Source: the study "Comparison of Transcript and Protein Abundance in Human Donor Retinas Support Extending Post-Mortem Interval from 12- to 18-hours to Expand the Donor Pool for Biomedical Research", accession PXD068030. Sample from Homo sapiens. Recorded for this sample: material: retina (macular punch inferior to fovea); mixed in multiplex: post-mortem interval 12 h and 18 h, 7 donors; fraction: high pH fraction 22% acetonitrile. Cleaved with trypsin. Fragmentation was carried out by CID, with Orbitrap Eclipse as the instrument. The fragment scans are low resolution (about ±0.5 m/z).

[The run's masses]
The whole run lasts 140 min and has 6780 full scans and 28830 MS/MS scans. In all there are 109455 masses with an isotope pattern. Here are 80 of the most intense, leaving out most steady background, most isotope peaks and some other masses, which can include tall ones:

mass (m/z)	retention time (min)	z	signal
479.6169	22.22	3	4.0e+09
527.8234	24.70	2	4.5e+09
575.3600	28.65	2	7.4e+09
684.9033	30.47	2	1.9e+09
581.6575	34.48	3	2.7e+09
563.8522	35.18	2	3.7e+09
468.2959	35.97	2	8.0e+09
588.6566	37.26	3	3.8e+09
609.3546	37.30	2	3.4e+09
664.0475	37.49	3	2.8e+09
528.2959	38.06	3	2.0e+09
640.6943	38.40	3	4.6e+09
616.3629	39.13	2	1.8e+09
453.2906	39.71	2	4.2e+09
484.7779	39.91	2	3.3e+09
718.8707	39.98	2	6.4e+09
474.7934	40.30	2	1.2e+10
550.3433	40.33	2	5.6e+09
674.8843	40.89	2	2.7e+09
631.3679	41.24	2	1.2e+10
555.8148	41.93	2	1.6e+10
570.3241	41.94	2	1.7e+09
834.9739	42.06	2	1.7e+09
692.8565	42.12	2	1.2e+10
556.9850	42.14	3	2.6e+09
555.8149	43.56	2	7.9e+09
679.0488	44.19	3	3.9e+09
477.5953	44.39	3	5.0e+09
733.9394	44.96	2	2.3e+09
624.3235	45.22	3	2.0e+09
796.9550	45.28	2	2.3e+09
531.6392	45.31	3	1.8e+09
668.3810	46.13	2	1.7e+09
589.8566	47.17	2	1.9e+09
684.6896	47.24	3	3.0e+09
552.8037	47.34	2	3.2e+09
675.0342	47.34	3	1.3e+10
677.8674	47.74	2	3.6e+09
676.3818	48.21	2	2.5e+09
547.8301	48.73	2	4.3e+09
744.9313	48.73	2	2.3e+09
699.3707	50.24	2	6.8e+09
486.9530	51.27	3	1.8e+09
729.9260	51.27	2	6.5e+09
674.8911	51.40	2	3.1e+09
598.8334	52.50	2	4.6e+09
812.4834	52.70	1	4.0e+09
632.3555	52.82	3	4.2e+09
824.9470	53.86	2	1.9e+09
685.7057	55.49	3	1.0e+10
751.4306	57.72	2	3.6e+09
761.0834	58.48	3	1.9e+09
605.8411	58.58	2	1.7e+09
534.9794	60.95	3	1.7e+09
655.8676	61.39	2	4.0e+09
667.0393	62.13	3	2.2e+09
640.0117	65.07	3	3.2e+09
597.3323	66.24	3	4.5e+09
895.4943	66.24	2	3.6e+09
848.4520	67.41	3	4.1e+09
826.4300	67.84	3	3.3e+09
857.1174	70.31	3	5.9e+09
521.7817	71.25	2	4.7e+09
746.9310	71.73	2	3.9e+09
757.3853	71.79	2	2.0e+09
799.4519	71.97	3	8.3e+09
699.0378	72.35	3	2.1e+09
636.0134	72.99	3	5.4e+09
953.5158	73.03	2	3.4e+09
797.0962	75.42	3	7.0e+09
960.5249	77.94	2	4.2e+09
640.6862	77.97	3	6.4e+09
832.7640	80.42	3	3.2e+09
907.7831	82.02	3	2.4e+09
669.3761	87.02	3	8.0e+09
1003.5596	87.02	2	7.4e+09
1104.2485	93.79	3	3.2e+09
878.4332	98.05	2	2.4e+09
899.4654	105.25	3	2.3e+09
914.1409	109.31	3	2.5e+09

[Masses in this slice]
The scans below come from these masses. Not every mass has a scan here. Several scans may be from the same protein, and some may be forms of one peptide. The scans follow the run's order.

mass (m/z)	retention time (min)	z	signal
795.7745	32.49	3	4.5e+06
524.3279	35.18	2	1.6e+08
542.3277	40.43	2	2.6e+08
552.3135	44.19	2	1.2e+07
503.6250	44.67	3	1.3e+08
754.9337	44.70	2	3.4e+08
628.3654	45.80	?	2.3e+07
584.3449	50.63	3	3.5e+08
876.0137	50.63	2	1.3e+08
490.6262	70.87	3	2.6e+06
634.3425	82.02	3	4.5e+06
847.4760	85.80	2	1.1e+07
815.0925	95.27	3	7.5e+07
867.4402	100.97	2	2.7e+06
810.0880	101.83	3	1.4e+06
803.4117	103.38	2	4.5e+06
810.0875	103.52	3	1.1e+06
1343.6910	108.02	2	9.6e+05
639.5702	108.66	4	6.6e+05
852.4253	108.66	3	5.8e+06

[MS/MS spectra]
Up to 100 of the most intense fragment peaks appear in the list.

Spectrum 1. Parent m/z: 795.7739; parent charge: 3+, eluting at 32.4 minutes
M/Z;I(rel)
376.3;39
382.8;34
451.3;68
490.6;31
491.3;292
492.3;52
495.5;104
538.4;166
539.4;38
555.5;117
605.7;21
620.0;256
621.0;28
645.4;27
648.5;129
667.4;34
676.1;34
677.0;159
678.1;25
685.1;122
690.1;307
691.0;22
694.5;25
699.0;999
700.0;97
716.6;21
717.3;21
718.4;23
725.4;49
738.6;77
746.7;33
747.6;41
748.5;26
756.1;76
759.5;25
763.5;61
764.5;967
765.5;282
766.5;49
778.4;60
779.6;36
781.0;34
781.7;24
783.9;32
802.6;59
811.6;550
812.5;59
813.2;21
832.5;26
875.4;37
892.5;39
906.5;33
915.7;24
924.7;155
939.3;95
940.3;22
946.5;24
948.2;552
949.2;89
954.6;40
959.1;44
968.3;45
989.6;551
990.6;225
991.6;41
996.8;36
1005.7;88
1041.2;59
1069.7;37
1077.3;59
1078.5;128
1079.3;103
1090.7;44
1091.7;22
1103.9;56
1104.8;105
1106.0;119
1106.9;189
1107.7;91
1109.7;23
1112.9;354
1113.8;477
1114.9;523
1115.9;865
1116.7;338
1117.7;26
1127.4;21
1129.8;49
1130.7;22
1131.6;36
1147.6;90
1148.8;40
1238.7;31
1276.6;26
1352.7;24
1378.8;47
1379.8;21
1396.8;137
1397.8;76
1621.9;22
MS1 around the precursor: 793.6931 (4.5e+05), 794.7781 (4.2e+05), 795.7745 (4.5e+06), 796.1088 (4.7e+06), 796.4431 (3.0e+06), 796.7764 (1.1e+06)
Fragment assignments: 451.3 [y1 +K[TMTpro]], 538.4 [y2 +S], 667.4 [y3 +E], 764.5 [y4 +P], 382.8 [y4 2+], 892.5 [y5 +Q], 989.6 [y6 +P], 495.5 [y6 2+], 1090.7 [y7 +T], 1147.6 [y8 +G], 1276.6 [y9 +E], 948.2 [y12 2+ +GK[TMTpro]E], 1005.7 [y13 2+ +D], 376.3 [b1 +[TMTpro]-A], 491.3 [b2 +D], 1109.7 [b5 +GK[TMTpro]E], 555.5 [b5 2+], 1238.7 [b6 +E], 620.0 [b6 2+], 648.5 [b7 2+ +G], 1396.8 [b8 +T], 699.0 [b8 2+], 1621.9 [b10 +PQ], 811.6 [b10 2+], 924.7 [b12 2+ +PE], 1378.8 [b8-H2O], 690.1 [b8-H2O 2+], 492.3 [b2 isotope], 539.4 [y2 isotope], 765.5 [y4 isotope], 990.6 [y6 isotope], 1148.8 [y8 isotope], 1397.8 [b8 isotope]
Proposed peptides: {"[TMTpro]-ADGK[TMTpro]EEGTPQPESK[TMTpro]": "99%"}
From: AT-rich interactive domain-containing protein 1B (ARID1B, Q8NFD5)

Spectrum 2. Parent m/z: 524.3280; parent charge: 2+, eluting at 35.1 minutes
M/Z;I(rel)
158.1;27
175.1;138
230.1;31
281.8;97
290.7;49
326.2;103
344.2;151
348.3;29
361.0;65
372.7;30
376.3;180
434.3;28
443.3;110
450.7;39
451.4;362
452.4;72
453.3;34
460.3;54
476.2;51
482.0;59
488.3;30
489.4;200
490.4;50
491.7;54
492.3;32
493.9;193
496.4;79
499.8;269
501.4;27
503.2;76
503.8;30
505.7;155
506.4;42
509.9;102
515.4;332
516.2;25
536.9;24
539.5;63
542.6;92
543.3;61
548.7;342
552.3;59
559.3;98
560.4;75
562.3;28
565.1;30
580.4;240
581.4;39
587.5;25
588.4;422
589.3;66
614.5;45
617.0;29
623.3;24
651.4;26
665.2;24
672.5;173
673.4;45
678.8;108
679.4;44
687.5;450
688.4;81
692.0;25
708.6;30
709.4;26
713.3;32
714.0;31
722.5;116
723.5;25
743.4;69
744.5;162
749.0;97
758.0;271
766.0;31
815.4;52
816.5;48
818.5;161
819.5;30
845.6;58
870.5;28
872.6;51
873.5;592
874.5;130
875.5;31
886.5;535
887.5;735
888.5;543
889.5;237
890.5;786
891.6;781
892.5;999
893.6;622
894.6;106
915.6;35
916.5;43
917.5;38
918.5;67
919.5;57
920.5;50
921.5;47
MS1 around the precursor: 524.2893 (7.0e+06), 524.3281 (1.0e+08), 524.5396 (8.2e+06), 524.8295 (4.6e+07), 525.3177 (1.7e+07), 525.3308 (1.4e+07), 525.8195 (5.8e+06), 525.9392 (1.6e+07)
Fragment assignments: 175.1 [y1 +R], 460.3 [y4 +VGE], 559.3 [y5 +V], 672.5 [y6 +I], 376.3 [b1 +[TMTpro]-A], 489.4 [b2 +I], 588.4 [b3 +V], 687.5 [b4 +V], 744.5 [b5 +G], 873.5 [b6 +E], 158.1 [y1-NH3], 344.2 [y3-NH3], 443.3 [y4-NH3], 348.3 [a1], 845.6 [a6], 515.4 [precursor-H2O 2+], 490.4 [b2 isotope], 589.3 [b3 isotope], 673.4 [y6 isotope], 688.4 [b4 isotope], 874.5 [b6 isotope]
Proposed peptides: {"[TMTpro]-AIVVGER": "99%"}
From: Retinol-binding protein 3 (RBP3, P10745)

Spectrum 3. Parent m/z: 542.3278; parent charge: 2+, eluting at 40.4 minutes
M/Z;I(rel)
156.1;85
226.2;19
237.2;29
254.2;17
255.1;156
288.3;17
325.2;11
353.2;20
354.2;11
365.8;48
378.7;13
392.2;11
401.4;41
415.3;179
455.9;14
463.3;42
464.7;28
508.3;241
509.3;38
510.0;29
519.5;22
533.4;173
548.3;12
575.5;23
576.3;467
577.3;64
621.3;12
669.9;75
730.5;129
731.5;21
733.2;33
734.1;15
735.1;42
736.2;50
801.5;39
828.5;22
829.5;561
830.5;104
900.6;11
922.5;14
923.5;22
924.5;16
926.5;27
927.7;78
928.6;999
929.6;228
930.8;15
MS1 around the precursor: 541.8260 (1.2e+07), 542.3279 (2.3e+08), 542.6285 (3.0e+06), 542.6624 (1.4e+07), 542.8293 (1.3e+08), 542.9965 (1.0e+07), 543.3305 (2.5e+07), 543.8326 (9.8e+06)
Fragment assignments: 156.1 [y1 +H], 255.1 [y2 +V], 508.3 [y5 +PGV], 392.2 [b1 +[TMTpro]-S], 463.3 [b2 +A], 576.3 [b3 +L], 730.5 [b5 +PG], 829.5 [b6 +V], 928.6 [b7 +V], 237.2 [y2-H2O], 801.5 [a6], 533.4 [precursor-H2O 2+], 509.3 [y5 isotope], 577.3 [b3 isotope], 731.5 [b5 isotope], 830.5 [b6 isotope], 929.6 [b7 isotope]
Proposed peptides: {"[TMTpro]-SALPGVVH": "99%"}
From: Retinol-binding protein 3 (RBP3, P10745)

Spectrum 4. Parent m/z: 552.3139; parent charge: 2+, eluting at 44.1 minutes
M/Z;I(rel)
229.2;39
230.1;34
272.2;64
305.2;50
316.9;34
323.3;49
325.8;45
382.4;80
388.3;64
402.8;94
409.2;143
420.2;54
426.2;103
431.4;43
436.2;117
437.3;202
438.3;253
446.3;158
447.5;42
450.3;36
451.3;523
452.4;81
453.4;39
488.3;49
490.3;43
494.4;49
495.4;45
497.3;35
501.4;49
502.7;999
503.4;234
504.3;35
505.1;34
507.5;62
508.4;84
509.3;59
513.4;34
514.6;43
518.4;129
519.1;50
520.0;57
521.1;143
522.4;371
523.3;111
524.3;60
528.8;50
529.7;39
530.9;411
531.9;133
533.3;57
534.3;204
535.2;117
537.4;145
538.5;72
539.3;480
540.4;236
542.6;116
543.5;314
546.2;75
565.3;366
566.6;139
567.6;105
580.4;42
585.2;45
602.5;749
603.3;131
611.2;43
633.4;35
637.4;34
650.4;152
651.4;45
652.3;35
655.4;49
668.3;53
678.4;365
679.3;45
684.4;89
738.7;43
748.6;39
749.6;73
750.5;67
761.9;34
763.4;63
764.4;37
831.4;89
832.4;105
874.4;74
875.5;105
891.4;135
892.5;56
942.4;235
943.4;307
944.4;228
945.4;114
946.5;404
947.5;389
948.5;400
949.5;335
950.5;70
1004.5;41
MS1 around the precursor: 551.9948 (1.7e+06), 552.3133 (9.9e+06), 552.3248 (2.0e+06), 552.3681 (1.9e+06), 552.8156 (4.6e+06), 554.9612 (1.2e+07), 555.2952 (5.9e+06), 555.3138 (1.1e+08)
Fragment assignments: 272.2 [y2 +PR], 426.2 [y4 +PG], 539.3 [y5 +L], 668.3 [y6 +E], 436.2 [b1 +[TMTpro]-M], 565.3 [b2 +E], 678.4 [b3 +L], 832.4 [b5 +PG], 409.2 [y4-NH3], 537.4 [a2], 650.4 [a3], 543.5 [precursor-H2O 2+], 679.3 [b3 isotope]
Proposed peptides: {"[TMTpro]-MELPGPR": "85%"}
From: Retinol-binding protein 3 (RBP3, P10745)

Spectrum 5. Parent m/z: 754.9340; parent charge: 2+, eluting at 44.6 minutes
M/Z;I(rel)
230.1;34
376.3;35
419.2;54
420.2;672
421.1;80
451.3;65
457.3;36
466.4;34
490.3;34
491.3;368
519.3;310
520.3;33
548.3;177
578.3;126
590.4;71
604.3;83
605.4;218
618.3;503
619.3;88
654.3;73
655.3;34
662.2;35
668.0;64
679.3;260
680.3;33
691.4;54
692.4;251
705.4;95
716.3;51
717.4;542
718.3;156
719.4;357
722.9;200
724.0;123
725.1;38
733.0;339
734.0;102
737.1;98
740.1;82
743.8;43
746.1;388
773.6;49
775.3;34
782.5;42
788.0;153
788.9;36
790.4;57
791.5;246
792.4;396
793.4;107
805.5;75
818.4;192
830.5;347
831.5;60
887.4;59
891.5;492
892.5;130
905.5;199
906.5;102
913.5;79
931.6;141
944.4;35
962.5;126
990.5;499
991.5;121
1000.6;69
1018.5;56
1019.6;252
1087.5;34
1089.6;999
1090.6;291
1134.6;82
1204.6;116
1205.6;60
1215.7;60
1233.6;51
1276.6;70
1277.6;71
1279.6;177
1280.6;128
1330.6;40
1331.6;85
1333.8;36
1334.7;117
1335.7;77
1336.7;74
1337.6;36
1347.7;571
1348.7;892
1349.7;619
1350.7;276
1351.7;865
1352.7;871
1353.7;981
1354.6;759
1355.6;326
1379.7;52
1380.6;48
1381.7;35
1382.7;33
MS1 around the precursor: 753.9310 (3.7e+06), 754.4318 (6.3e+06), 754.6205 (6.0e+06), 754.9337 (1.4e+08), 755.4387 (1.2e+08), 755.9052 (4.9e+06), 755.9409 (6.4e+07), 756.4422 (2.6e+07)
Fragment assignments: 578.3 [y5], 679.3 [y6 +T], 792.4 [y7 +L], 891.5 [y8 +V], 990.5 [y9 +V], 1089.6 [y10 +V], 420.2 [b1 +[TMTpro]-D], 519.3 [b2 +V], 618.3 [b3 +V], 717.4 [b4 +V], 830.5 [b5 +L], 931.6 [b6 +T], 1018.5 [b7 +S], 1233.6 [b9 +SQ], 1334.7 [b10 +T], 662.2 [y6-NH3], 775.3 [y7-NH3], 913.5 [b6-H2O], 1000.6 [b7-H2O], 1087.5 [b8-H2O], 1215.7 [b9-H2O], 590.4 [a3], 491.3 [a2 or y4], 746.1 [precursor-H2O 2+], 421.1 [b1 isotope], 520.3 [b2 isotope], 619.3 [b3 isotope], 680.3 [y6 isotope], 718.3 [b4 isotope], 793.4 [y7 isotope], 831.5 [b5 isotope], 892.5 [y8 isotope], 991.5 [y9 isotope], 1090.6 [y10 isotope], 1335.7 [b10 isotope]
Proposed peptides: {"[TMTpro]-DVVVLTSSQTR": "99%"}
From: Retinol-binding protein 3 (RBP3, P10745)

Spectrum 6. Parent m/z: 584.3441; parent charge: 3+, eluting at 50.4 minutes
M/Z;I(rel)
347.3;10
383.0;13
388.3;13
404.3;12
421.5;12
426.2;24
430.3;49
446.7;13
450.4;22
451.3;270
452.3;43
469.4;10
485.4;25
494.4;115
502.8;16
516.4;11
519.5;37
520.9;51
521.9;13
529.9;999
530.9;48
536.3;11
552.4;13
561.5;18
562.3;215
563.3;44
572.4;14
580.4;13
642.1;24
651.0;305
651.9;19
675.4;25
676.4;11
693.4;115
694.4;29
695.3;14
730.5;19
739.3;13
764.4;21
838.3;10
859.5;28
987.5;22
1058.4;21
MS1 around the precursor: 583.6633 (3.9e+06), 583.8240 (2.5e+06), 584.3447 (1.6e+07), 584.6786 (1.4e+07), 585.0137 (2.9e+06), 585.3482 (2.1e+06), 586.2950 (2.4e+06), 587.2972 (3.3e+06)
Fragment assignments: 451.3 [y1 +K[TMTpro]], 693.4 [y3 +LE], 764.4 [y4 +A], 562.3 [b3 +[TMTpro]-VGT], 730.5 [b5 +PA], 859.5 [b6 +E], 430.3 [b6 2+], 987.5 [b7 +Q], 494.4 [b7 2+], 1058.4 [b8 +A], 529.9 [b8 2+], 651.0 [b10 2+ +LE], 675.4 [y3-H2O], 485.4 [b7-H2O 2+], 520.9 [b8-H2O 2+], 642.1 [b10-H2O 2+], 452.3 [y1 isotope], 676.4 [y3-H2O isotope], 694.4 [y3 isotope]
Proposed peptides: {"[TMTpro]-VGTPAEQALEK[TMTpro]": "99%"}
From: Retinol-binding protein 3 (RBP3, P10745)

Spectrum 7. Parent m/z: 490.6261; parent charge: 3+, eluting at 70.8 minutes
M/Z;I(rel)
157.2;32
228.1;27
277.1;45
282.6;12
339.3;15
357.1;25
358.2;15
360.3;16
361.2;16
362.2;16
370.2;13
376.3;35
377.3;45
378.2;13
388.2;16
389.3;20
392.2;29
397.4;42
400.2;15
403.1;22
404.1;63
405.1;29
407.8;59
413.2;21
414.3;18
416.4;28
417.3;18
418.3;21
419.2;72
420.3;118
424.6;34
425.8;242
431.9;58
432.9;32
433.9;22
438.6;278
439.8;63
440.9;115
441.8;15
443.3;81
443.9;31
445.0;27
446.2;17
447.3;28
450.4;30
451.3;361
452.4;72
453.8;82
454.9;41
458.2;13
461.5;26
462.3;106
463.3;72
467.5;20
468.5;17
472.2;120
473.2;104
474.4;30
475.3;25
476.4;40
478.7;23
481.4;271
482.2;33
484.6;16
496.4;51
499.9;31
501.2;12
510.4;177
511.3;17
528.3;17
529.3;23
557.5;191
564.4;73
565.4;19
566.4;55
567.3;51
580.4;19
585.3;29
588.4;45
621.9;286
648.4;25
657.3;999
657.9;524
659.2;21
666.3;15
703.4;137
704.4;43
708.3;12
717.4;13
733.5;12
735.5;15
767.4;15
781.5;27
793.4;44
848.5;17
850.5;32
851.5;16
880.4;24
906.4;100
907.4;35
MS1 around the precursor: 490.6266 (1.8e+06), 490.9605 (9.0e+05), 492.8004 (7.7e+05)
Fragment assignments: 451.3 [y1 +K[TMTpro]], 564.4 [y2 +L], 443.3 [y5 2+ +AHI], 499.9 [y6 2+ +I], 557.5 [y7 2+ +D], 621.9 [y8 2+ +E], 657.3 [y9 2+ +A], 438.6 [y9 3+], 157.2 [b2 +GV], 228.1 [b3 +A], 357.1 [b4 +E], 472.2 [b5 +D], 585.3 [b6 +I], 793.4 [b8 +AH], 906.4 [b9 +I], 453.8 [b9 2+], 510.4 [b10 2+ +L], 452.4 [y1 isotope], 565.4 [y2 isotope], 907.4 [b9 isotope]
Proposed peptides: {"GVAEDIAHILK[TMTpro]": "99%"}
From: Retinol-binding protein 3 (RBP3, P10745)

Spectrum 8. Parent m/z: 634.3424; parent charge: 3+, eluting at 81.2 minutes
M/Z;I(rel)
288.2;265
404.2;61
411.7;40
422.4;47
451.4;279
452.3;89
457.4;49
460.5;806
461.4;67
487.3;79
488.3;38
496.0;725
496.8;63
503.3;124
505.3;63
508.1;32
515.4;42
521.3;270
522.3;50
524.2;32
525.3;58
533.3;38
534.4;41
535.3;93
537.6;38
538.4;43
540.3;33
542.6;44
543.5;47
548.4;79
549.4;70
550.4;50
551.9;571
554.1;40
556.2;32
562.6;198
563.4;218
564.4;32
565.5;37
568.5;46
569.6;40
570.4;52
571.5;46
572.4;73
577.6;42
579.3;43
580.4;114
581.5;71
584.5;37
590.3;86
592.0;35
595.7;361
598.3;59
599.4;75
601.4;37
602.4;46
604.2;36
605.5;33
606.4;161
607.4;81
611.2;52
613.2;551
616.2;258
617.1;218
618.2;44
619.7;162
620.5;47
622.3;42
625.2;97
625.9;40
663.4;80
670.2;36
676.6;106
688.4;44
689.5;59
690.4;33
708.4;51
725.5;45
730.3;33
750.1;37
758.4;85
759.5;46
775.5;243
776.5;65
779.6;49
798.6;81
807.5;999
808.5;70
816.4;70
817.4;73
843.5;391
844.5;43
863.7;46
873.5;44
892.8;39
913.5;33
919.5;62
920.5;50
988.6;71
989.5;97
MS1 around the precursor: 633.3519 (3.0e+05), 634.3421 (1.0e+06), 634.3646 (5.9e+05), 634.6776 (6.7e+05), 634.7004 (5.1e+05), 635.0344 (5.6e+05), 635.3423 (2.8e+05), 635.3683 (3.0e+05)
Fragment assignments: 288.2 [y2 +LR], 663.4 [y5 +IM[Oxidation]D], 913.5 [y7 +HL], 515.4 [b2 +[TMTpro]-PL], 758.4 [b4 +QD], 988.6 [b6 +TE], 619.7 [b8 2+ +HL], 676.6 [b9 2+ +I], 807.5 [b11 2+ +M[Oxidation]D], 798.6 [b11-H2O 2+], 563.4 [b7 2+ or y9-H2O 2+], 759.5 [b4 isotope]
Proposed peptides: {"[TMTpro]-PLQDTEHLIM[Oxidation]DLR": "99%"}
From: Retinol-binding protein 3 (RBP3, P10745)

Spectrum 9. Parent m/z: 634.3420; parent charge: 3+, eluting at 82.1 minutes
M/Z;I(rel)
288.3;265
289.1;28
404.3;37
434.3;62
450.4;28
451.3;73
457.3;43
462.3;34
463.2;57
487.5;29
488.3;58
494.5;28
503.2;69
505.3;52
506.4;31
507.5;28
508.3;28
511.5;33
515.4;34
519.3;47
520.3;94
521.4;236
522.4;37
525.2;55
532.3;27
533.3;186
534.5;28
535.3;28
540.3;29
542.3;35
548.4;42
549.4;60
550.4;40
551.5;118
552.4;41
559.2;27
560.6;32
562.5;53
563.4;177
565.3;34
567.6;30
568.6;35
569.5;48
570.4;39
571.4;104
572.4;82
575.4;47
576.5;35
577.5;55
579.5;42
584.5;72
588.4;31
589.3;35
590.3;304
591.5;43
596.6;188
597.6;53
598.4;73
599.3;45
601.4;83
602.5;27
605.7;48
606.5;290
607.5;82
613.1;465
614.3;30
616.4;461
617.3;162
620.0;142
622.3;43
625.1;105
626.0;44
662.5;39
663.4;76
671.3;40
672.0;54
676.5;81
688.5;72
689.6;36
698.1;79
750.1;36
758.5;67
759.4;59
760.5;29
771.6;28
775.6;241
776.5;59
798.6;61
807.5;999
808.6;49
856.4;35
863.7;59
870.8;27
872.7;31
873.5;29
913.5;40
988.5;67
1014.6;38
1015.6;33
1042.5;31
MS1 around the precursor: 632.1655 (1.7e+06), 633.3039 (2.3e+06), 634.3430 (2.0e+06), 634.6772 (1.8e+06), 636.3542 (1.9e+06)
Same precursor as scan 8. The peaks in common include that scan's b2, b6, b8 2+, b9 2+, b11 2+, y2, y5 and y7.
Fragment assignments: 288.3 [y2 +LR], 663.4 [y5 +IM[Oxidation]D], 913.5 [y7 +HL], 1042.5 [y8 +E], 515.4 [b2 +[TMTpro]-PL], 988.5 [b6], 620.0 [b8 2+ +HL], 676.5 [b9 2+ +I], 807.5 [b11 2+ +M[Oxidation]D], 533.3 [y4-NH3], 563.4 [b7 2+ or y9-H2O 2+], 534.5 [y4-NH3 isotope]
Proposed peptides: {"[TMTpro]-PLQDTEHLIM[Oxidation]DLR": "99%"}
From: Retinol-binding protein 3 (RBP3, P10745)

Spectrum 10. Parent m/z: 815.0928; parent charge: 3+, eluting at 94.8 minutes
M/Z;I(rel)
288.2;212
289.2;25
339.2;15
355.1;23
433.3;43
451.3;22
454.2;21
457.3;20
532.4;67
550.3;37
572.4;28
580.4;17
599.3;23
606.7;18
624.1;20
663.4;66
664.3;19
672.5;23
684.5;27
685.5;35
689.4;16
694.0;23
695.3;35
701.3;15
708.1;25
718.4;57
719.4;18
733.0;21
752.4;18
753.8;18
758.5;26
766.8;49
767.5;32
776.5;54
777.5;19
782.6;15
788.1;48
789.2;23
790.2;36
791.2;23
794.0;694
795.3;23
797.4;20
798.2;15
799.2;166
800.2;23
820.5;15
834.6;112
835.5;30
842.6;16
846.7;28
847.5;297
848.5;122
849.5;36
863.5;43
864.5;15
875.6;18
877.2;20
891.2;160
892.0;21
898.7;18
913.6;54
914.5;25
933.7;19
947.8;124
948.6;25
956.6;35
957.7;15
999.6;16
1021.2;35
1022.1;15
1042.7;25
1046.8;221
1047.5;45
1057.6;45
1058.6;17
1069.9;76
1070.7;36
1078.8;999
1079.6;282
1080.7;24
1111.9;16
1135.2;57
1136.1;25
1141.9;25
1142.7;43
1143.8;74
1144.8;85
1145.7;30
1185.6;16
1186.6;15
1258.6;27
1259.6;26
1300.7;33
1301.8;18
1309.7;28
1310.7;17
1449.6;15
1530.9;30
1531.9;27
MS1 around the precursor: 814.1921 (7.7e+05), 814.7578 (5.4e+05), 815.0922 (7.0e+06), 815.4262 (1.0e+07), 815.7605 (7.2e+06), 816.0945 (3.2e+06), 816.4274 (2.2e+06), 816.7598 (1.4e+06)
Relative to scan 8, this peptide measures about 542.25 Da heavier. The peaks in common include that scan's y2, y5 and y7. Moved by the same mass, divided by the ion's charge: scan 8's b2 to 1057.6 (b6 here), b4 to 1300.7 (b8 here), b6 to 1530.9 (b10 here), b8 2+ to 891.2 (b12 2+ here), b9 2+ to 947.8 (b13 2+ here).
Fragment assignments: 288.2 [y2 +LR], 550.3 [y4 +M[Oxidation]D], 663.4 [y5 +I], 776.5 [y6 +L], 913.6 [y7 +H], 1042.7 [y8 +E], 572.4 [y9 2+ +T], 1258.6 [y10 +D], 694.0 [y11 2+ +Q], 799.2 [y13 2+ +PL], 863.5 [y14 2+ +E], 956.6 [y15 2+ +W], 433.3 [b1 +[TMTpro]-Q], 532.4 [b2 +V], 718.4 [b3 +W], 847.5 [b4 +E], 1057.6 [b6 +PL], 1300.7 [b8 +QD], 1530.9 [b10 +TE], 834.6 [b11 2+ +H], 891.2 [b12 2+ +L], 947.8 [b13 2+ +I], 1021.2 [b14 2+ +M[Oxidation]], 1078.8 [b15 2+ +D], 1135.2 [b16 2+ +L], 664.3 [y5 isotope], 719.4 [b3 isotope], 777.5 [y6 isotope], 848.5 [b4 isotope], 914.5 [y7 isotope], 1058.6 [b6 isotope], 1259.6 [y10 isotope], 1301.8 [b8 isotope], 1531.9 [b10 isotope]
Proposed peptides: {"[TMTpro]-QVWEPLQDTEHLIM[Oxidation]DLR": "99%"}
From: Retinol-binding protein 3 (RBP3, P10745)

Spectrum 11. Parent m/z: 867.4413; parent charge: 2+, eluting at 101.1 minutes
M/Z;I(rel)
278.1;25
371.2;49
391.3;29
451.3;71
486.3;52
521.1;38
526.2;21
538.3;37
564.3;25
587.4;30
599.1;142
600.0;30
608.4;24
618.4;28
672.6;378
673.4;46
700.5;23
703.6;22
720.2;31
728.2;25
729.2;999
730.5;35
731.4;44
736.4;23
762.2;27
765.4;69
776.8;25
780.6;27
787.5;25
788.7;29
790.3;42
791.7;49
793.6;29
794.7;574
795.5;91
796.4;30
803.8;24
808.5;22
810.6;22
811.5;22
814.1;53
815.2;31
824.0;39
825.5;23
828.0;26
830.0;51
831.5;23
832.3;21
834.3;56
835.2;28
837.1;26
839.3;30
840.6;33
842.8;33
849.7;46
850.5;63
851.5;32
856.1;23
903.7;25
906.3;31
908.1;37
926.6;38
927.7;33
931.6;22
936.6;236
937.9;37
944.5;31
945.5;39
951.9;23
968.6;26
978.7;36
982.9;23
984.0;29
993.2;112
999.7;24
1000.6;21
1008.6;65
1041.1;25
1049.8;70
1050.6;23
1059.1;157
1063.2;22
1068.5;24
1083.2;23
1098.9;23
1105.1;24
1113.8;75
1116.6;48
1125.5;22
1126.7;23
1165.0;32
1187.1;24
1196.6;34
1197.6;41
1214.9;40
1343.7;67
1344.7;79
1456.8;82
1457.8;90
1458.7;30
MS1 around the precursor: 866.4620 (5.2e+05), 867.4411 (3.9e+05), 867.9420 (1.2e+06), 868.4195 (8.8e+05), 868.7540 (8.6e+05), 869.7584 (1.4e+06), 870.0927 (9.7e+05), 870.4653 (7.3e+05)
Fragment assignments: 278.1 [y2 +MQ], 391.3 [y3 +L], 538.3 [y4 +F], 1125.5 [b8], 1196.6 [b9 +A], 1343.7 [b10 +F], 1456.8 [b11 +L], 1068.5 [y9-NH3], 831.5 [b6-H2O], 1457.8 [b11 isotope]
Proposed peptides: {"[TMTpro]-TATAAEEFAFLMQ": "85%"}
From: Retinol-binding protein 3 (RBP3, P10745)

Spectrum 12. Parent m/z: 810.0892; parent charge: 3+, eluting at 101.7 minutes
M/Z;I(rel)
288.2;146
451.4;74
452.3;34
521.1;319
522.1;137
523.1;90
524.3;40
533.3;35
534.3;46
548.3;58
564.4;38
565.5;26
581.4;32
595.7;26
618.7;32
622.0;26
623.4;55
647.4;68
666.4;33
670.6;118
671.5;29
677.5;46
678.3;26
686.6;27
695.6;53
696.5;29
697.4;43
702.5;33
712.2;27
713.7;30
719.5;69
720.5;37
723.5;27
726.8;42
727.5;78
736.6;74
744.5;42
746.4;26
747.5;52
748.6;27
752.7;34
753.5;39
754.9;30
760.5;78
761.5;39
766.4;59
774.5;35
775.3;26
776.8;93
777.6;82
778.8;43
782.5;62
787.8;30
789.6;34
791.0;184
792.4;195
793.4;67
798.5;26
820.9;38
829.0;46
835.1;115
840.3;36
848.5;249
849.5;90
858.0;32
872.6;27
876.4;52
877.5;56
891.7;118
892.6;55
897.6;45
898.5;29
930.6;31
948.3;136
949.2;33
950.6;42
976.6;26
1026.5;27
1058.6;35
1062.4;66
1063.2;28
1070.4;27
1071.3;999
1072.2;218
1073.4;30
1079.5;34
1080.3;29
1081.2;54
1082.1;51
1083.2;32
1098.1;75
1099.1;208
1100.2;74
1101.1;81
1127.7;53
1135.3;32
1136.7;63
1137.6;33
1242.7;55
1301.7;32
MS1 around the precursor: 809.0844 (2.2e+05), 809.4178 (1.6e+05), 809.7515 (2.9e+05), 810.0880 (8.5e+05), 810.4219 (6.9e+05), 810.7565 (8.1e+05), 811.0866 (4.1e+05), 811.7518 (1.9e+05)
Fragment assignments: 288.2 [y2 +LR], 534.3 [y4 +MD], 647.4 [y5 +I], 760.5 [y6 +L], 897.6 [y7 +H], 1242.7 [y10 +DTE], 791.0 [y13 2+ +PLQ], 533.3 [b2 +[TMTpro]-Q[Deamidated]V], 719.5 [b3 +W], 848.5 [b4 +E], 1058.6 [b6 +PL], 1301.7 [b8 +QD], 835.1 [b11 2+ +TEH], 891.7 [b12 2+ +L], 1071.3 [b15 2+ +IMD], 948.3 [b13 2+ or y15 2+], 720.5 [b3 isotope], 761.5 [y6 isotope], 849.5 [b4 isotope], 898.5 [y7 isotope]
Proposed peptides: {"[TMTpro]-Q[Deamidated]VWEPLQDTEHLIMDLR": "95%"}
From: Retinol-binding protein 3 (RBP3, P10745)

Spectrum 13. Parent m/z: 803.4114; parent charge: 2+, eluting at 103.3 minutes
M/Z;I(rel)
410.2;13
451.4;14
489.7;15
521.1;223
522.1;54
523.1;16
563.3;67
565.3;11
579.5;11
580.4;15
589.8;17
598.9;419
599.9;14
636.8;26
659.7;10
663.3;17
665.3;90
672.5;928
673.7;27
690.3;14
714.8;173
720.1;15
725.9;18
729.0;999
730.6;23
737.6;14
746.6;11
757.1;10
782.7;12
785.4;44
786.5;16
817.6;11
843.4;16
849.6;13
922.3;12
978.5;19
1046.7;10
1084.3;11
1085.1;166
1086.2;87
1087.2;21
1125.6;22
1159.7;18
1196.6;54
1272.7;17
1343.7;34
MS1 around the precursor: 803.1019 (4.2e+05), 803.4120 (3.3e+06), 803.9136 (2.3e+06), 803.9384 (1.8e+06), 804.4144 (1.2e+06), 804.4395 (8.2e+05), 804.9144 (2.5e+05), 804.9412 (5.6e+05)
Against scan 11, the neutral mass is about 128.06 Da lighter. Shared peaks include that scan's b8, b9 and b10.
Fragment assignments: 1125.6 [b8], 1196.6 [b9 +A], 1343.7 [b10 +F]
Proposed peptides: {"[TMTpro]-TATAAEEFAFLM": "90%"}
From: Retinol-binding protein 3 (RBP3, P10745)

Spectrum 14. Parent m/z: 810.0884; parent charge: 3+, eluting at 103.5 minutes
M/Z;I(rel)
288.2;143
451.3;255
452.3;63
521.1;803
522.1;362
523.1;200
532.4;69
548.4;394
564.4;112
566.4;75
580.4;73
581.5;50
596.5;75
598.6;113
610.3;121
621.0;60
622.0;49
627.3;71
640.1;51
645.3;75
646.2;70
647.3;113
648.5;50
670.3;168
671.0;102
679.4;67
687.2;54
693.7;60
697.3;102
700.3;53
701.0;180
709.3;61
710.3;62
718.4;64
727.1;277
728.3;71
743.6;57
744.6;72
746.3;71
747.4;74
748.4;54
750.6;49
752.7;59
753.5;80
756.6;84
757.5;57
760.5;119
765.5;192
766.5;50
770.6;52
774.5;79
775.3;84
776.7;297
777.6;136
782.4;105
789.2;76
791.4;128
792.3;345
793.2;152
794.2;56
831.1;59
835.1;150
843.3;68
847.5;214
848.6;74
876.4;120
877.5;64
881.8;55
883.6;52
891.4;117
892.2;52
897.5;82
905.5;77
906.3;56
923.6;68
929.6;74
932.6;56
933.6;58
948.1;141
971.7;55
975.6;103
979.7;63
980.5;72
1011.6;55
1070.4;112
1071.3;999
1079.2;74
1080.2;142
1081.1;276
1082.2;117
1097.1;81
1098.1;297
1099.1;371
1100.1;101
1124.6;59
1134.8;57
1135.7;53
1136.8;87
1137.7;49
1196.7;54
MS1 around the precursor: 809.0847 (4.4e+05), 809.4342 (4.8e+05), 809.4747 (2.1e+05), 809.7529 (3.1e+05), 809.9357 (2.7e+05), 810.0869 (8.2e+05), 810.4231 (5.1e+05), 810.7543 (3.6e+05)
Same precursor as scan 12, but 2 min later. A modification may sit on another residue here, which would move the fragments between the two sites. The peaks in common include that scan's b11 2+, b12 2+, b15 2+, y2, y5, y6, y7 and y13 2+.
Fragment assignments: 288.2 [y2 +LR], 647.3 [y5 +IMD], 760.5 [y6 +L], 897.5 [y7 +H], 564.4 [y9 2+ +TE], 791.4 [y13 2+], 532.4 [b2 +[TMTpro]-QV], 718.4 [b3 +W], 847.5 [b4 +E], 835.1 [b11 2+], 891.4 [b12 2+ +L], 948.1 [b13 2+ +I], 1071.3 [b15 2+ +MD], 648.5 [y5 isotope], 848.6 [b4 isotope]
Proposed peptides: {"[TMTpro]-QVWEPLQ[Deamidated]DTEHLIMDLR": "95%"}
From: Retinol-binding protein 3 (RBP3, P10745)

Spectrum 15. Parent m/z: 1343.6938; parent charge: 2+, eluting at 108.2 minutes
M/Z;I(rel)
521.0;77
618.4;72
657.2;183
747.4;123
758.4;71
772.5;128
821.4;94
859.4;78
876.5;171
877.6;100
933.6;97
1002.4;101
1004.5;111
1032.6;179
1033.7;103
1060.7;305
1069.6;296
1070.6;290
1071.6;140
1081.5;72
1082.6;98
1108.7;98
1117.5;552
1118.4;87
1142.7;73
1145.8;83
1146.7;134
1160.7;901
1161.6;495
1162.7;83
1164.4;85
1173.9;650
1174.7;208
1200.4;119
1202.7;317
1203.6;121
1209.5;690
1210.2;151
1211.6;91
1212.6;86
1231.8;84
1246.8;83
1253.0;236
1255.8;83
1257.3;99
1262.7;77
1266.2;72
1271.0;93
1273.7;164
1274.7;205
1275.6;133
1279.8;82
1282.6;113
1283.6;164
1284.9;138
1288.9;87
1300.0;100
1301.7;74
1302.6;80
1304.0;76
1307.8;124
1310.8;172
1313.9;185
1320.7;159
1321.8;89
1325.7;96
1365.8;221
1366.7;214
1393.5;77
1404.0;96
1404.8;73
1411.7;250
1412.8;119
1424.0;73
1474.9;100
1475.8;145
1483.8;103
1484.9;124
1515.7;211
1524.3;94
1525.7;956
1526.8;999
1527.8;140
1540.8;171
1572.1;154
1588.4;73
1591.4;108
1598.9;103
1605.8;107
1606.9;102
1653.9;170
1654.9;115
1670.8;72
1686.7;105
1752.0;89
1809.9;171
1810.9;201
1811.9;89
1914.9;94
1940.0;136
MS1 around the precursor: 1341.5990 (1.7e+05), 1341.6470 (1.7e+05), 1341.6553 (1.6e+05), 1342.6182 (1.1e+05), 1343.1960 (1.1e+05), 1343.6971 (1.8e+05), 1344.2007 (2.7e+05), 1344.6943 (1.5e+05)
Fragment assignments: no assignments
Proposed peptides: no reliable match

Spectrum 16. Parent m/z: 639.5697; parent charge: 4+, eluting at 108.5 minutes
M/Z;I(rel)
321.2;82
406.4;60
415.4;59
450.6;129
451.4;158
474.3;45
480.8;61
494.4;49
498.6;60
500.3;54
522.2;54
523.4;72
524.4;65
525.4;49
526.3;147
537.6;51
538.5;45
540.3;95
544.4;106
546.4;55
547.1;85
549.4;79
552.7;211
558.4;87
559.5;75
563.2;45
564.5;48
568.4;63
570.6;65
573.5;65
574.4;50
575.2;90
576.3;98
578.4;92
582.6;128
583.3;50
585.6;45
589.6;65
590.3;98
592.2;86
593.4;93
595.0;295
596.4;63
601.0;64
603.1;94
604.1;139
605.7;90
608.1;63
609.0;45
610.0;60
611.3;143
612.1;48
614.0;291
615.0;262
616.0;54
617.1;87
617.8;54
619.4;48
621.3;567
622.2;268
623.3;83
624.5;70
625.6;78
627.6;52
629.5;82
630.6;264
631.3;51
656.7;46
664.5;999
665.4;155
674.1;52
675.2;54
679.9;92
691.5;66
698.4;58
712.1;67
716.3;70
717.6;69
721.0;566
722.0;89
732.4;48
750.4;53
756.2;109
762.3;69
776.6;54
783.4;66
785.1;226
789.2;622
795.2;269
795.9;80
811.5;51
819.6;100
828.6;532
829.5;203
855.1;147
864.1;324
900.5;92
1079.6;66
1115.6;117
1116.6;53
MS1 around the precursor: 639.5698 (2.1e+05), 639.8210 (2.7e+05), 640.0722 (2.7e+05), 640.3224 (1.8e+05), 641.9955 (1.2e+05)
Fragment assignments: 578.4 [y10 2+], 664.5 [y12 2+ +TA], 721.0 [y13 2+ +L], 785.1 [y14 2+ +Q], 828.6 [y15 2+ +S], 864.1 [y16 2+ +A], 795.2 [y22 3+], 500.3 [b5], 629.5 [b6 +E], 716.3 [b7 +S], 900.5 [b9 +LA], 1115.6 [b11 +SQ], 611.3 [b6-H2O], 811.5 [b8-H2O], 614.0 [y11 2+ or y17 3+], 612.1 [b6-H2O isotope], 1116.6 [b11 isotope]
Proposed peptides: {"TAVDLESLASQLTADLQEVSGDHR": "99%"}
From: Retinol-binding protein 3 (RBP3, P10745)

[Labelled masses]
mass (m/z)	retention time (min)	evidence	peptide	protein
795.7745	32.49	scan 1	[TMTpro]-ADGK[TMTpro]EEGTPQPESK[TMTpro]	ARID1B
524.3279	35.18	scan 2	[TMTpro]-AIVVGER	RBP3
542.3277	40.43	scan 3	[TMTpro]-SALPGVVH	RBP3
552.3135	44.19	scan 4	[TMTpro]-MELPGPR	RBP3
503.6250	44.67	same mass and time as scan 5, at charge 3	[TMTpro]-DVVVLTSSQTR	RBP3
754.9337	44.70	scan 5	[TMTpro]-DVVVLTSSQTR	RBP3
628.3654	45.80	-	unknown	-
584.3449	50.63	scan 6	[TMTpro]-VGTPAEQALEK[TMTpro]	RBP3
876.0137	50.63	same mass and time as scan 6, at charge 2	[TMTpro]-VGTPAEQALEK[TMTpro]	RBP3
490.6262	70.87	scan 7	GVAEDIAHILK[TMTpro]	RBP3
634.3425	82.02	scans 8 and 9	[TMTpro]-PLQDTEHLIM[Oxidation]DLR	RBP3
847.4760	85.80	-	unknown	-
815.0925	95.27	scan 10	[TMTpro]-QVWEPLQDTEHLIM[Oxidation]DLR	RBP3
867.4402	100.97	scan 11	[TMTpro]-TATAAEEFAFLMQ	RBP3
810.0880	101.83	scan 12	[TMTpro]-Q[Deamidated]VWEPLQDTEHLIMDLR	RBP3
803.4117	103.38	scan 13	[TMTpro]-TATAAEEFAFLM	RBP3
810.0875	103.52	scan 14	[TMTpro]-QVWEPLQ[Deamidated]DTEHLIMDLR	RBP3
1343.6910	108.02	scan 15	unknown	-
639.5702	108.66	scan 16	TAVDLESLASQLTADLQEVSGDHR	RBP3
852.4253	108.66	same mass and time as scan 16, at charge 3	TAVDLESLASQLTADLQEVSGDHR	RBP3

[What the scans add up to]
- Scans 2, 3, 4, 5, 6, 7, 8, 9, 10, 11, 12, 13, 14 and 16: 11 peptides of Retinol-binding protein 3 (RBP3, P10745). These scans cover residues 226-247, 252-258, 305-315, 324-331, 463-479, 524-530, 545-557 and 675-698 of its 1247 residues.